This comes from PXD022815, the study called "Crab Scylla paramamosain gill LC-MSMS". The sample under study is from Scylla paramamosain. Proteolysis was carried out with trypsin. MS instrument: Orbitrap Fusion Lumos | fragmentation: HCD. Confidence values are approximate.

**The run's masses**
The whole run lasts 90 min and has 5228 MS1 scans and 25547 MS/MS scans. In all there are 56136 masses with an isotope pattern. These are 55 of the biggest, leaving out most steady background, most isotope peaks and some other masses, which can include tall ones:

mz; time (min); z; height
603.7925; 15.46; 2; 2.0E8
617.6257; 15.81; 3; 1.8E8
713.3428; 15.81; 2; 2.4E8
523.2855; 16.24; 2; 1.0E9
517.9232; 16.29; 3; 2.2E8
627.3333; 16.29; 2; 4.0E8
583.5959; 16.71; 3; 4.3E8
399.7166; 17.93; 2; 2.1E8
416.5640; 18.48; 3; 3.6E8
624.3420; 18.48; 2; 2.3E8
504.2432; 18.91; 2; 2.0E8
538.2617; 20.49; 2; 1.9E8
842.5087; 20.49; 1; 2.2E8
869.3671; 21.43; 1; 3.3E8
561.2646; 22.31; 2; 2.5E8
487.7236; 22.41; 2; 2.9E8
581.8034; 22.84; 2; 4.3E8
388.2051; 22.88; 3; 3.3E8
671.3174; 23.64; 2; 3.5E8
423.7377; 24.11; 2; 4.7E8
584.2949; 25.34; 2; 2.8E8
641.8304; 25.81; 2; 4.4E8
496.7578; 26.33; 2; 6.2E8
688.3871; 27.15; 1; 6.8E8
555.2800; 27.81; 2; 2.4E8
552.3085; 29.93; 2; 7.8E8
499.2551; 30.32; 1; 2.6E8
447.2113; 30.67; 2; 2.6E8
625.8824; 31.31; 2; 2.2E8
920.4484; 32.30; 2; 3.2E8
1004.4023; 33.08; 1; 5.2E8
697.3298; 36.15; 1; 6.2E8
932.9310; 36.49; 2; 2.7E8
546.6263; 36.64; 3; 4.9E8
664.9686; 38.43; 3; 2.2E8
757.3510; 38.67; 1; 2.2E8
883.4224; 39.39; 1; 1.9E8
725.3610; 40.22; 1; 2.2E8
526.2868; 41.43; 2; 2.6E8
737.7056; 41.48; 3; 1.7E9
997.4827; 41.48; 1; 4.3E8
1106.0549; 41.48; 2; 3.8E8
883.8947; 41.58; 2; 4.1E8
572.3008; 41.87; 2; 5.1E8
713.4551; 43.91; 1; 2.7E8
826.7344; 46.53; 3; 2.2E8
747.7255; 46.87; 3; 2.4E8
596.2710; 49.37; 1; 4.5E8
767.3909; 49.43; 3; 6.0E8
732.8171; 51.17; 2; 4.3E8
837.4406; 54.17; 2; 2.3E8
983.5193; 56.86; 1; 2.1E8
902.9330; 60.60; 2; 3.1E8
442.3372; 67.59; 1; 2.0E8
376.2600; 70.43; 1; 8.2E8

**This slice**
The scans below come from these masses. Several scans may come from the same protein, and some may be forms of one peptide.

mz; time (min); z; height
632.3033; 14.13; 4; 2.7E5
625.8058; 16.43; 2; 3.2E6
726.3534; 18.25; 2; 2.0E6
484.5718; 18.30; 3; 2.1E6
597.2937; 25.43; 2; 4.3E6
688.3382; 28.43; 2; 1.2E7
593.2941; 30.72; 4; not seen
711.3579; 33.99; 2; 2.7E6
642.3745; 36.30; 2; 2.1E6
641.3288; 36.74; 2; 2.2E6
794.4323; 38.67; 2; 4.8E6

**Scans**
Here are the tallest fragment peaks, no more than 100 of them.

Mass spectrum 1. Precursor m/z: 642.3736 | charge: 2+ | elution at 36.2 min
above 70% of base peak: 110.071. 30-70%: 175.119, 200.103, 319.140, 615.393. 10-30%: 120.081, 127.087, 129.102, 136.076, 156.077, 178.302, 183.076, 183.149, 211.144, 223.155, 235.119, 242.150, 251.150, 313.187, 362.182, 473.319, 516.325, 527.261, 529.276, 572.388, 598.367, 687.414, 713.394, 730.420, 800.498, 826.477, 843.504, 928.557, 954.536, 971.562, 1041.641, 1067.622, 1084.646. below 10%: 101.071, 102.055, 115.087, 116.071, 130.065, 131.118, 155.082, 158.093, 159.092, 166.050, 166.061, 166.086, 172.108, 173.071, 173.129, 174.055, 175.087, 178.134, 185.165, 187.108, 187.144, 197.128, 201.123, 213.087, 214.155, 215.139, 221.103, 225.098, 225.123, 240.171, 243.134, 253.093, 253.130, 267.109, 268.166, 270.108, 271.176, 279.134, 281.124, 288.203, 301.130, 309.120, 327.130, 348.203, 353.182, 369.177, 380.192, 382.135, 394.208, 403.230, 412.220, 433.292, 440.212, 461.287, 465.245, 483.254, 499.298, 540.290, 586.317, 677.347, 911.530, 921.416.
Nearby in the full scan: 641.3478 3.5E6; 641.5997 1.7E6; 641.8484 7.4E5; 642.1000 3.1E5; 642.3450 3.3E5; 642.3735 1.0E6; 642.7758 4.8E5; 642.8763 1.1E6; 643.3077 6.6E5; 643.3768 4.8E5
Candidate: AQLQIDVGK[Carbamyl]IR
Chance of being right: 90%
Competing matches: none
Source protein: Lamin (O3P69_013522, A0AAW0SAQ6)
Assignments:
101.071 Imm-Q
158.093 y1-NH3+
172.108 a2+
175.119 y1+
183.076 b2-NH3+
200.103 b2+
271.176 y2-NH3+
288.203 y2+
313.187 b3+
499.298 y4-NH3+
516.325 y4+
598.367 y5-NH3+
615.393 y5+
713.394 y6-NH3+
730.420 y6+
826.477 y7-NH3+
843.504 y7+
954.536 y8-NH3+
971.562 y8+
1067.622 y9-NH3+
1084.646 y9+

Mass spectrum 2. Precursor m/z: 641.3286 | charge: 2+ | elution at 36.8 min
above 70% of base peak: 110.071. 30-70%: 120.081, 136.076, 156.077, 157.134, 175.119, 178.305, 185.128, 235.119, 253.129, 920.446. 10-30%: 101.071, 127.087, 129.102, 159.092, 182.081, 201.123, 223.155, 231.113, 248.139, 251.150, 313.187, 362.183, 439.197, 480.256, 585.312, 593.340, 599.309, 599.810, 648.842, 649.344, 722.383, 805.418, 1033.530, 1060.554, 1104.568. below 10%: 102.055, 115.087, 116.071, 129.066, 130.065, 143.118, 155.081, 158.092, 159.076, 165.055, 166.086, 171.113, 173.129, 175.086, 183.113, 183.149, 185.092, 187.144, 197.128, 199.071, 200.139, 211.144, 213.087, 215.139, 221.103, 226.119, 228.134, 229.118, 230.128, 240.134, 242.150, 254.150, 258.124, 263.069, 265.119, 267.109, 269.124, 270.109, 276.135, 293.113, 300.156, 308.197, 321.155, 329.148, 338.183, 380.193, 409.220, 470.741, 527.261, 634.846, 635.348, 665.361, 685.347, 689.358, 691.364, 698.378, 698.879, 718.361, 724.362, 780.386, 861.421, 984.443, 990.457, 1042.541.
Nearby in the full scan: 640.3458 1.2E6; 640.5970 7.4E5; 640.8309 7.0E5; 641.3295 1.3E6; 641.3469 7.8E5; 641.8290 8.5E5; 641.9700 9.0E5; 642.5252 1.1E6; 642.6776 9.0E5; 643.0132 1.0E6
Candidate: IALDM[Oxidation]EIAAYR
Chance of being right: 99%
Competing matches: none
Source protein: Lamin (O3P69_013522, A0AAW0SAQ6)
Assignments:
102.055 Imm-E
136.076 Imm-Y
157.134 a2+
158.092 y1-NH3+
175.119 y1+
185.128 b2+
300.156 ALD internal
321.155 y2-NH3+
338.183 y2+
409.220 y3+
480.256 y4+
593.340 y5+
722.383 y6+
805.418 y7-CH4SO+
920.446 y8-CH4SO+
984.443 y8+
1033.530 y9-CH4SO+
1104.568 y10-CH4SO+

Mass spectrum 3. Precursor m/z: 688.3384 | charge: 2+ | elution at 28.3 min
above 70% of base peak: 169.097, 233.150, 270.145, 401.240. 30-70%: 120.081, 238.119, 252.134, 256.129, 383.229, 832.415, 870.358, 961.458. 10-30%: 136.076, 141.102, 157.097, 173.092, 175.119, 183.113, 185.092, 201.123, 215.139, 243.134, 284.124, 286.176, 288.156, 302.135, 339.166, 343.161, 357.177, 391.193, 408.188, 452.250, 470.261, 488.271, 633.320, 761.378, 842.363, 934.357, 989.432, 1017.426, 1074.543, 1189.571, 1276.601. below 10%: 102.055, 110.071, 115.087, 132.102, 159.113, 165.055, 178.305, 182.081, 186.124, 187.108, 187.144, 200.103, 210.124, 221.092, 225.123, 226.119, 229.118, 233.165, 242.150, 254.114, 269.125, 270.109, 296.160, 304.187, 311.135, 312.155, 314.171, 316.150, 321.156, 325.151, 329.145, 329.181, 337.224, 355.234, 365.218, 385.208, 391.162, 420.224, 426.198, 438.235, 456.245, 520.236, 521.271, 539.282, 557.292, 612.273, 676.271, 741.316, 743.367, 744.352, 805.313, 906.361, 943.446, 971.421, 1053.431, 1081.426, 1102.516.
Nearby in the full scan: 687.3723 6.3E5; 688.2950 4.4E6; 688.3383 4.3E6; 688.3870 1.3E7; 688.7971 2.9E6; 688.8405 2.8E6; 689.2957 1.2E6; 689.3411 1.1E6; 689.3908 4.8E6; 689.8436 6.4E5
Candidate: VSDLEAQLESER
Chance of being right: 99%
Competing matches: none
Source protein: Lamin (O3P69_013522, A0AAW0SAQ6)
Assignments:
102.055 Imm-E
159.113 a2+
169.097 b2-H2O+
175.119 y1+
187.108 b2+
284.124 b3-H2O+
296.160 LEA-H2O internal
302.135 b3+
311.135 EAQ-H2O internal
314.171 LEA internal
316.150 SDL internal
329.145 EAQ internal
391.193 y3+
520.236 y4+
633.320 y5+
744.352 y6-NH3+
761.378 y6+
832.415 y7+
943.446 y8-H2O+
961.458 y8+
1074.543 y9+
1189.571 y10+
1276.601 y11+

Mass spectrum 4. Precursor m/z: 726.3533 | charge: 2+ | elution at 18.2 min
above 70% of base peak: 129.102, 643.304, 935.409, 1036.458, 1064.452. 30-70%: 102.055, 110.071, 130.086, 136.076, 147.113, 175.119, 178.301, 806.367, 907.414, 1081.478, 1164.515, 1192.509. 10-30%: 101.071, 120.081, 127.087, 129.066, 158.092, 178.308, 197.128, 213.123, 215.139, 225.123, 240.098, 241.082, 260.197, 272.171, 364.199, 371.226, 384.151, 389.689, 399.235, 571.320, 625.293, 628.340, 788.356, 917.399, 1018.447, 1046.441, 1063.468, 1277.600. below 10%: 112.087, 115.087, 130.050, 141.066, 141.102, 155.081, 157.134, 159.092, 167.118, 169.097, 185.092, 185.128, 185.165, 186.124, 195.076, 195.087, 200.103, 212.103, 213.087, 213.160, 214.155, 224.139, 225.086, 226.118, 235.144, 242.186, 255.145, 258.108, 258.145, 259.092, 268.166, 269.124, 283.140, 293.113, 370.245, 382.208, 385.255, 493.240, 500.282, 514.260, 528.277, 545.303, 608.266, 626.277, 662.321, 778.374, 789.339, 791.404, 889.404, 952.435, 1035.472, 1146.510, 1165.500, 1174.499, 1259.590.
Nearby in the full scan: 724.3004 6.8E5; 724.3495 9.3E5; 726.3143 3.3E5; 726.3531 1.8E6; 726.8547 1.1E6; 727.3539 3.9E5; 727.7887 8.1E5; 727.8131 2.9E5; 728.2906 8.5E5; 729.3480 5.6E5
Candidate: ELREDYEEQLK
Chance of being right: 99%
Competing matches: none
Source protein: Lamin (O3P69_013522, A0AAW0SAQ6)
Assignments:
101.071 Imm-Q
102.055 a1+
112.087 Imm-R-NH3
129.102 y1-H2O+
130.086 y1-NH3+
136.076 Imm-Y
147.113 y1+
215.139 a2+
225.123 b2-H2O+
240.098 EQ-H2O internal
241.082 EE-H2O internal
242.186 y2-H2O+
258.108 EQ internal
259.092 EE internal
260.197 y2+
293.113 YE internal
370.245 y3-H2O+
371.226 y3-NH3+
382.208 b3-NH3+
399.235 b3+
500.282 a4+
514.260 LRED internal
528.277 b4+
625.293 b5-H2O+
626.277 b5-NH3+
643.304 b5+
778.374 a6+
788.356 b6-H2O+
789.339 b6-NH3+
806.367 b6+
907.414 a7+
917.399 b7-H2O+
935.409 b7+
1035.472 y8-H2O+
1036.458 a8+
1046.441 b8-H2O+
1064.452 b8+
1164.515 a9+
1174.499 b9-H2O+
1192.509 b9+

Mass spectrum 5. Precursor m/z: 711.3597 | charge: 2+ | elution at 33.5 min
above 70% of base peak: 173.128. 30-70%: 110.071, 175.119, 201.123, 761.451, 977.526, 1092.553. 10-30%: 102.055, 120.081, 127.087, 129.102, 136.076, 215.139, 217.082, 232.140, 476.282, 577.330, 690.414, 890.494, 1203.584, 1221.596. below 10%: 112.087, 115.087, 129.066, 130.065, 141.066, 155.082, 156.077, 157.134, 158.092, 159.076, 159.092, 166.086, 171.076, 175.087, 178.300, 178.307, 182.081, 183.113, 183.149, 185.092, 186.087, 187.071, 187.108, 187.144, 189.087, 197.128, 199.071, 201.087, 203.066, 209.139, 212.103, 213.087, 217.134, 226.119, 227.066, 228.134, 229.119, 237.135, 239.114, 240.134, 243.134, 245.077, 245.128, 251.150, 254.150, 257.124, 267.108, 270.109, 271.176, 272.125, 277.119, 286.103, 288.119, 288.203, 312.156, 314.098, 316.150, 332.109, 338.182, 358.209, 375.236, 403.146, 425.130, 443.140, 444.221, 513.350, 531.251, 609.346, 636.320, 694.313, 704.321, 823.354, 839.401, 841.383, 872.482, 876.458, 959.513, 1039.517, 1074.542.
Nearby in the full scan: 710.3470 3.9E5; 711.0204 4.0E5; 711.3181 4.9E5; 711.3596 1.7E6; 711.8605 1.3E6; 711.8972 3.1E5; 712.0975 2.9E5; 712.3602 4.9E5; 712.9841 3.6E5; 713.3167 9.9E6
Candidate: SLEDSEALTTSLR
Chance of being right: 99%
Competing matches: none
Source protein: Lamin (O3P69_013522, A0AAW0SAQ6)
Assignments:
102.055 Imm-E
112.087 Imm-R-NH3
158.092 y1-NH3+
171.076 TS-H2O internal
173.128 a2+
175.119 y1+
183.113 b2-H2O+
187.144 LT-CO internal
189.087 TS internal
197.128 LT-H2O internal
199.071 SE-H2O internal
201.087 EA internal
201.123 b2+
203.066 DS internal
215.139 LT internal
217.082 SE internal
227.066 ED-H2O internal
243.134 LE internal
245.077 ED internal
270.109 SEA-H2O internal
271.176 y2-NH3+
288.119 SEA internal
288.203 y2+
312.156 b3-H2O+
314.098 EDS-H2O internal
332.109 EDS internal
358.209 y3-NH3+
375.236 y3+
403.146 DSEA internal
476.282 y4+
577.330 y5+
690.414 y6+
761.451 y7+
872.482 y8-H2O+
890.494 y8+
959.513 y9-H2O+
977.526 y9+
1074.542 y10-H2O+
1092.553 y10+
1203.584 y11-H2O+
1221.596 y11+

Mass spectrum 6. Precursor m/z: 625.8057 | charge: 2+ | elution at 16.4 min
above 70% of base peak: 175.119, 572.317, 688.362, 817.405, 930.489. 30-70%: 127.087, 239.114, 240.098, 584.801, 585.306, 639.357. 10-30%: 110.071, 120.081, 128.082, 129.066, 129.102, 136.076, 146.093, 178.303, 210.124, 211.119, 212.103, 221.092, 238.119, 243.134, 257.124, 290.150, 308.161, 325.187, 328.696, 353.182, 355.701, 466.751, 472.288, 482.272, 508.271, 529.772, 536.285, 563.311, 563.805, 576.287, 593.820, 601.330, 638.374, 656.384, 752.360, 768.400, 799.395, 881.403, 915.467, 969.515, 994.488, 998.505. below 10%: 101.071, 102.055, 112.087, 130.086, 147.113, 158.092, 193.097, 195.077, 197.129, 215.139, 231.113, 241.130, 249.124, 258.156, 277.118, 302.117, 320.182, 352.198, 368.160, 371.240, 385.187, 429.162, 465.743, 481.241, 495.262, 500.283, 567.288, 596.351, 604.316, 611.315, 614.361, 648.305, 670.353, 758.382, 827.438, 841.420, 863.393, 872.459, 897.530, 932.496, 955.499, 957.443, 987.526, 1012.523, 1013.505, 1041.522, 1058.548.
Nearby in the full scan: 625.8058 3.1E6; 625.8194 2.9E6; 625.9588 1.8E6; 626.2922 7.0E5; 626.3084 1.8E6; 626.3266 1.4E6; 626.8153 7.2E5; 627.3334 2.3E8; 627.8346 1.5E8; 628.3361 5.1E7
Candidate: QQLESETLM[Oxidation]R
Chance of being right: 99%
Competing matches: none
Source protein: Lamin (O3P69_013522, A0AAW0SAQ6)
Assignments:
101.071 a1+
102.055 Imm-E
112.087 Imm-R-NH3
158.092 y1-NH3+
175.119 y1+
239.114 b2-H2O+
240.098 b2-NH3+
257.124 b2+
258.156 y2-CH4SO+
352.198 b3-H2O+
353.182 b3-NH3+
371.240 y3-CH4SO+
472.288 y4-CH4SO+
481.241 b4-H2O+
536.285 y4+
601.330 y5-CH4SO+
648.305 y5-NH3+
688.362 y6-CH4SO+
752.360 y6+
817.405 y7-CH4SO+
863.393 y7-H2O+
881.403 y7+
930.489 y8-CH4SO+
994.488 y8+
1058.548 y9-CH4SO+

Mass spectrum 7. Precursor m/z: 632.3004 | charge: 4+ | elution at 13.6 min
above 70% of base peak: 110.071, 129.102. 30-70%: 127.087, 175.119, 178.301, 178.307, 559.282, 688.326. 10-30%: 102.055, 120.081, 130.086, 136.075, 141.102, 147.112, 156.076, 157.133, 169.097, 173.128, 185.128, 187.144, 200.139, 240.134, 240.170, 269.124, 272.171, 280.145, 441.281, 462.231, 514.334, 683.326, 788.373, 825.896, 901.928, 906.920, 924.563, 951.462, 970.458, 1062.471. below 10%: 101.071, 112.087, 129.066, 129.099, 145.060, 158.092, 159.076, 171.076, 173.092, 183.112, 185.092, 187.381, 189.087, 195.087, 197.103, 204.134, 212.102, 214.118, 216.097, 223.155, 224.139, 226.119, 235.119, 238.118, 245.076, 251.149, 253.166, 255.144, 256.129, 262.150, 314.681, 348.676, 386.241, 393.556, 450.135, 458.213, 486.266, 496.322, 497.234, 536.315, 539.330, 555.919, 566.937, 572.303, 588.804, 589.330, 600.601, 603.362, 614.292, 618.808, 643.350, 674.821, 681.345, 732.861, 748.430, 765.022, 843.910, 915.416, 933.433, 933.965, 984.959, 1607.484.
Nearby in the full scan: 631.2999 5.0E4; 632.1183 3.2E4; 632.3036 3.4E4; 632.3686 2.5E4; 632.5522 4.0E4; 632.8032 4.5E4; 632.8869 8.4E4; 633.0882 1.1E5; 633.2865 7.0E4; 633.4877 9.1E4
Candidate: LRTDSDTSGEVEERPASHPSAER
Chance of being right: 99%
Competing matches: none
Source protein: BAT2 N-terminal domain-containing protein (O3P69_018553, A0AAW0T3K1)
Assignments:
102.055 Imm-E
110.071 Imm-H
112.087 Imm-R-NH3
127.087 b2-NH3++
158.092 y1-NH3+
175.119 y1+
238.118 PAS-H2O internal
253.166 b2-NH3+
256.129 PAS internal
280.145 y5++
348.676 y6++
458.213 b9-H2O++
462.231 y4+
486.266 b4+
559.282 y5+
618.808 y11++
674.821 y12-NH3++
683.326 y12++
688.326 b6+
732.861 y13++
788.373 b14++
825.896 y15++
906.920 b17-H2O++
915.416 b9-H2O+
933.433 b9+
951.462 y9+
1062.471 b10+

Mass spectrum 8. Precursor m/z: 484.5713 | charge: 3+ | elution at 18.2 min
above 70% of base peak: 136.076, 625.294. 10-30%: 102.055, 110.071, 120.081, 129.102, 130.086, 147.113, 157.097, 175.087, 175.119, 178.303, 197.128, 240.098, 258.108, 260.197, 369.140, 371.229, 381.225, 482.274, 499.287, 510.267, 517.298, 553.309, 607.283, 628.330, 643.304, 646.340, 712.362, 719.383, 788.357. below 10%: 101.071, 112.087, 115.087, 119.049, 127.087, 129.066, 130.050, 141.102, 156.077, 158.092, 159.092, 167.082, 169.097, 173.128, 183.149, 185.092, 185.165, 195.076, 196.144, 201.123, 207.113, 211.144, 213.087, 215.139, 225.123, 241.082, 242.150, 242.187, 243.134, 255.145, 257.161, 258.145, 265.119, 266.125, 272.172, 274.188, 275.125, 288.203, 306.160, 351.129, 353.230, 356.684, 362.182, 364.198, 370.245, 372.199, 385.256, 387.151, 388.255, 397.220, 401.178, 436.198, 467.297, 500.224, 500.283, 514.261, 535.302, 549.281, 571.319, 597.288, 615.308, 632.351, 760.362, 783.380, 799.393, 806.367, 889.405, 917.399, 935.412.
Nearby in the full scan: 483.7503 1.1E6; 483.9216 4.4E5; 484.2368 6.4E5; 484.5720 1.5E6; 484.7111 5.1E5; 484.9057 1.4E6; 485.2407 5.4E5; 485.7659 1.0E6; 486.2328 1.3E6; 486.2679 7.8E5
Same neutral mass as scan 4, at another charge and at about the same time. Recurring here: scan 4's b5+, b6+, b7+, y1+ and y2+.
Candidate: ELREDYEEQLK
Chance of being right: 99%
Competing matches: none
Source protein: Lamin (O3P69_013522, A0AAW0SAQ6)
Assignments:
101.071 Imm-Q
102.055 a1+
112.087 Imm-R-NH3
129.102 y1-H2O+
130.086 y1-NH3+
136.076 Imm-Y
147.113 y1+
215.139 a2+
225.123 b2-H2O+
240.098 EQ-H2O internal
242.150 QL internal
242.187 y2-H2O+
243.134 b2+
258.108 EQ internal
260.197 y2+
369.140 EEQ-H2O internal
370.245 y3-H2O+
371.229 y3-NH3+
381.225 b3-H2O+
387.151 EEQ internal
388.255 y3+
401.178 RED internal
499.287 y4-H2O+
510.267 b4-H2O+
514.261 LRED internal
517.298 y4+
615.308 a5+
625.294 b5-H2O+
628.330 y5-H2O+
643.304 b5+
646.340 y5+
788.357 b6-H2O+
806.367 b6+
917.399 b7-H2O+
935.412 b7+

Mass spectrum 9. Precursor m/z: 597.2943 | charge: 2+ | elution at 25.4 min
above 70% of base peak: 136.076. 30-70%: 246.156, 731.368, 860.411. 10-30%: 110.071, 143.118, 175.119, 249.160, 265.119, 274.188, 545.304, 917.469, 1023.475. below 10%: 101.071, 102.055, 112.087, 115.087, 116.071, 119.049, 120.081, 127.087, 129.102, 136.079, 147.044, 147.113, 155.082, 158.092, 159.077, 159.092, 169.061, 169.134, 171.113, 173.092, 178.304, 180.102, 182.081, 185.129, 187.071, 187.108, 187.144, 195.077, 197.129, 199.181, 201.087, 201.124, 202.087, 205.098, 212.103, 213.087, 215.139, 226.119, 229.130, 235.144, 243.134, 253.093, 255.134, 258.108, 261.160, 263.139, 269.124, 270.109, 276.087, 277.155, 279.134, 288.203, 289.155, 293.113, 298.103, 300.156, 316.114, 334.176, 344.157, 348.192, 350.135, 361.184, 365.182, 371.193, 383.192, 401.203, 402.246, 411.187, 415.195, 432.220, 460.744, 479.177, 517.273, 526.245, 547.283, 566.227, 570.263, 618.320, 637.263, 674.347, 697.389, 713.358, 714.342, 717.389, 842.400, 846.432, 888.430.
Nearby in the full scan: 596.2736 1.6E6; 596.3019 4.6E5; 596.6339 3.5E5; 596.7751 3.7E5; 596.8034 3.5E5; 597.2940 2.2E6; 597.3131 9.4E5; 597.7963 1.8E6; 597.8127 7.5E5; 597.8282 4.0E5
Candidate: GLYEGELADAR
Chance of being right: 99%
Competing matches: none
Source protein: Lamin (O3P69_013522, A0AAW0SAQ6)
Assignments:
102.055 Imm-E
112.087 Imm-R-NH3
136.076 Imm-Y
143.118 a2+
158.092 y1-NH3+
159.077 EG-CO internal
169.061 EG-H2O internal
171.113 b2+
175.119 y1+
185.129 LA internal
187.071 EG internal
215.139 EL-CO internal
229.130 y2-NH3+
243.134 EL internal
246.156 y2+
249.160 LY-CO internal
258.108 ADA internal
265.119 YE-CO internal
277.155 LY internal
293.113 YE internal
298.103 EGE-H2O internal
300.156 GEL internal
316.114 EGE internal
334.176 b3+
344.157 y3-NH3+
350.135 YEG internal
361.184 y3+
371.193 GELA internal
415.195 y4-NH3+
432.220 y4+
479.177 YEGE internal
545.304 y5+
674.347 y6+
713.358 y7-H2O+
714.342 y7-NH3+
731.368 y7+
842.400 y8-H2O+
860.411 y8+
1023.475 y9+

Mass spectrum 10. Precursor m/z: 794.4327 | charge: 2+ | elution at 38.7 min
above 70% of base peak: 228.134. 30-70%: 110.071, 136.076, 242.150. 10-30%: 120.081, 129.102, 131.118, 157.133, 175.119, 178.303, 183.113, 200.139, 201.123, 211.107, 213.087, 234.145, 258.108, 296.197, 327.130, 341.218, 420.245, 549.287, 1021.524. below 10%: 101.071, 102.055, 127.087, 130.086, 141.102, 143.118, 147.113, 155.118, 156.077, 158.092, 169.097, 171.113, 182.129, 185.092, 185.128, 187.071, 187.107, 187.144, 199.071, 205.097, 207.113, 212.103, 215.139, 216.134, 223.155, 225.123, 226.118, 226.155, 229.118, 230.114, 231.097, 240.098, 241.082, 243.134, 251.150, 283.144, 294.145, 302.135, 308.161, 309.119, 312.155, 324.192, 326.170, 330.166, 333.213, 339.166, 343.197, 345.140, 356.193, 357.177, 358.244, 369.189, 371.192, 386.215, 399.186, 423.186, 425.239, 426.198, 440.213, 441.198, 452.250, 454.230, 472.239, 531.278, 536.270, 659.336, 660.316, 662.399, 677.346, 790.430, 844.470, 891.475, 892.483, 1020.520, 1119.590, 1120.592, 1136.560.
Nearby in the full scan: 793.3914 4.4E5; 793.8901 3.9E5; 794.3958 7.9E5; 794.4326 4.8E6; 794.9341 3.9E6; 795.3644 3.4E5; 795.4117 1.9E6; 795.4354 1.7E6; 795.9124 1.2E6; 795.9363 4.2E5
Candidate: LNLQVETIQESVSK
Chance of being right: 99%
Competing matches: none
Source protein: Lamin (O3P69_013522, A0AAW0SAQ6)
Assignments:
101.071 Imm-Q
102.055 Imm-E
129.102 y1-H2O+
130.086 y1-NH3+
147.113 y1+
200.139 a2+
211.107 b2-NH3+
216.134 y2-H2O+
228.134 b2+
234.145 y2+
312.155 VET-H2O internal
324.192 b3-NH3+
327.130 QES-H2O internal
330.166 VET internal
333.213 y3+
339.166 QVE-H2O internal
341.218 b3+
343.197 TIQ internal
345.140 QES internal
356.193 NLQ internal
357.177 QVE internal
371.192 IQE internal
420.245 y4+
452.250 b4-NH3+
472.239 ETIQ internal
531.278 y5-H2O+
549.287 y5+
659.336 y6-H2O+
660.316 y6-NH3+
677.346 y6+
790.430 y7+
891.475 y8+
892.483 y8+ iso1
1020.520 y9+
1119.590 y10+

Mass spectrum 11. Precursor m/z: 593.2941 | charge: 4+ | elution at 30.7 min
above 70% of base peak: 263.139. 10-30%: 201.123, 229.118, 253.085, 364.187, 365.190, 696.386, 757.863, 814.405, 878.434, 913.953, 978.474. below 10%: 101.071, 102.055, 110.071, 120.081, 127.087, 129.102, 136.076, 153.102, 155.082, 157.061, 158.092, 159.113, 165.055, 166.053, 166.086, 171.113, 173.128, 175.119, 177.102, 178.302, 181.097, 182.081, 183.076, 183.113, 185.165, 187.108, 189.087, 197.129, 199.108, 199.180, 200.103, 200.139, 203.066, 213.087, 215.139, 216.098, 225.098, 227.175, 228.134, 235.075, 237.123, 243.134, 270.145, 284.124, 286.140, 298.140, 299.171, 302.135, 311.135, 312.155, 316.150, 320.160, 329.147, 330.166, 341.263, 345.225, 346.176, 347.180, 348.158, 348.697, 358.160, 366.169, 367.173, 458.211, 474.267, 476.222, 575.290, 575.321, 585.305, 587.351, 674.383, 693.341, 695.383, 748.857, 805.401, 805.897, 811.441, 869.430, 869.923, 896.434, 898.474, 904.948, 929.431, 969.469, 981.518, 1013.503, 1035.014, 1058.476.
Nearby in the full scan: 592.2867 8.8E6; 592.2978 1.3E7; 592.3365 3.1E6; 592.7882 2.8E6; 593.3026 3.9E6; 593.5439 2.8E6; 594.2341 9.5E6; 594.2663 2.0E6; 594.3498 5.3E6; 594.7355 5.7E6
Compared with scan 3, the neutral mass is about 994.49 Da heavier. Shared peaks include scan 3's b2+, b3+ and y1+.
Candidate: VSDLEAQLESERDSHSIEVAR
Chance of being right: 99%
Competing matches: none
Source protein: Lamin (O3P69_013522, A0AAW0SAQ6)
Assignments:
101.071 Imm-Q
102.055 Imm-E
110.071 Imm-H
158.092 y1-NH3+
159.113 a2+
175.119 y1+
187.108 b2+
284.124 b3-H2O+
298.140 SDL-H2O internal
302.135 b3+
311.135 EAQ-H2O internal
312.155 LES-H2O internal
316.150 SDL internal
329.147 EAQ internal
330.166 LES internal
345.225 y3+
358.160 DLE internal
474.267 y4+
585.305 y10++
587.351 y5+
674.383 y6+
693.341 y12++
748.857 y13-H2O++
757.863 y13++
805.401 y14-H2O++
805.897 y14-NH3++
811.441 y7+
814.405 y14++
869.430 y15-H2O++
869.923 y15-NH3++
878.434 y15++
898.474 y8+
904.948 y16-H2O++
913.953 y16++
969.469 y17-H2O++
978.474 y17++
1013.503 y9+
1035.014 y18++

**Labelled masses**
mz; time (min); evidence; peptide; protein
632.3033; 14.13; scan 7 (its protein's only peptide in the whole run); LRTDSDTSGEVEERPASHPSAER; BAT2 N-terminal domain-containing protein (A0AAW0T3K1) (rests on one peptide)
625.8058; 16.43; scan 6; QQLESETLM[Oxidation]R; Lamin (A0AAW0SAQ6)
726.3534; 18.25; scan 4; ELREDYEEQLK; Lamin (A0AAW0SAQ6)
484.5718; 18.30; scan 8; ELREDYEEQLK; Lamin (A0AAW0SAQ6)
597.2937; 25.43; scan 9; GLYEGELADAR; Lamin (A0AAW0SAQ6)
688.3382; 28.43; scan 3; VSDLEAQLESER; Lamin (A0AAW0SAQ6)
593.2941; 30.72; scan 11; VSDLEAQLESERDSHSIEVAR; Lamin (A0AAW0SAQ6)
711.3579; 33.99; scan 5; SLEDSEALTTSLR; Lamin (A0AAW0SAQ6)
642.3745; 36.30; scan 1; AQLQIDVGK[Carbamyl]IR; Lamin (A0AAW0SAQ6)
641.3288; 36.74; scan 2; IALDM[Oxidation]EIAAYR; Lamin (A0AAW0SAQ6)
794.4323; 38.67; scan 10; LNLQVETIQESVSK; Lamin (A0AAW0SAQ6)

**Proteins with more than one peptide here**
- Scans 1, 2, 3, 4, 5, 6, 8, 9, 10 and 11: 9 peptides of Lamin (O3P69_013522, A0AAW0SAQ6). These scans cover residues 57-70, 77-87, 98-108, 179-188, 234-244, 268-280, 307-327 and 354-364 of its 565 residues.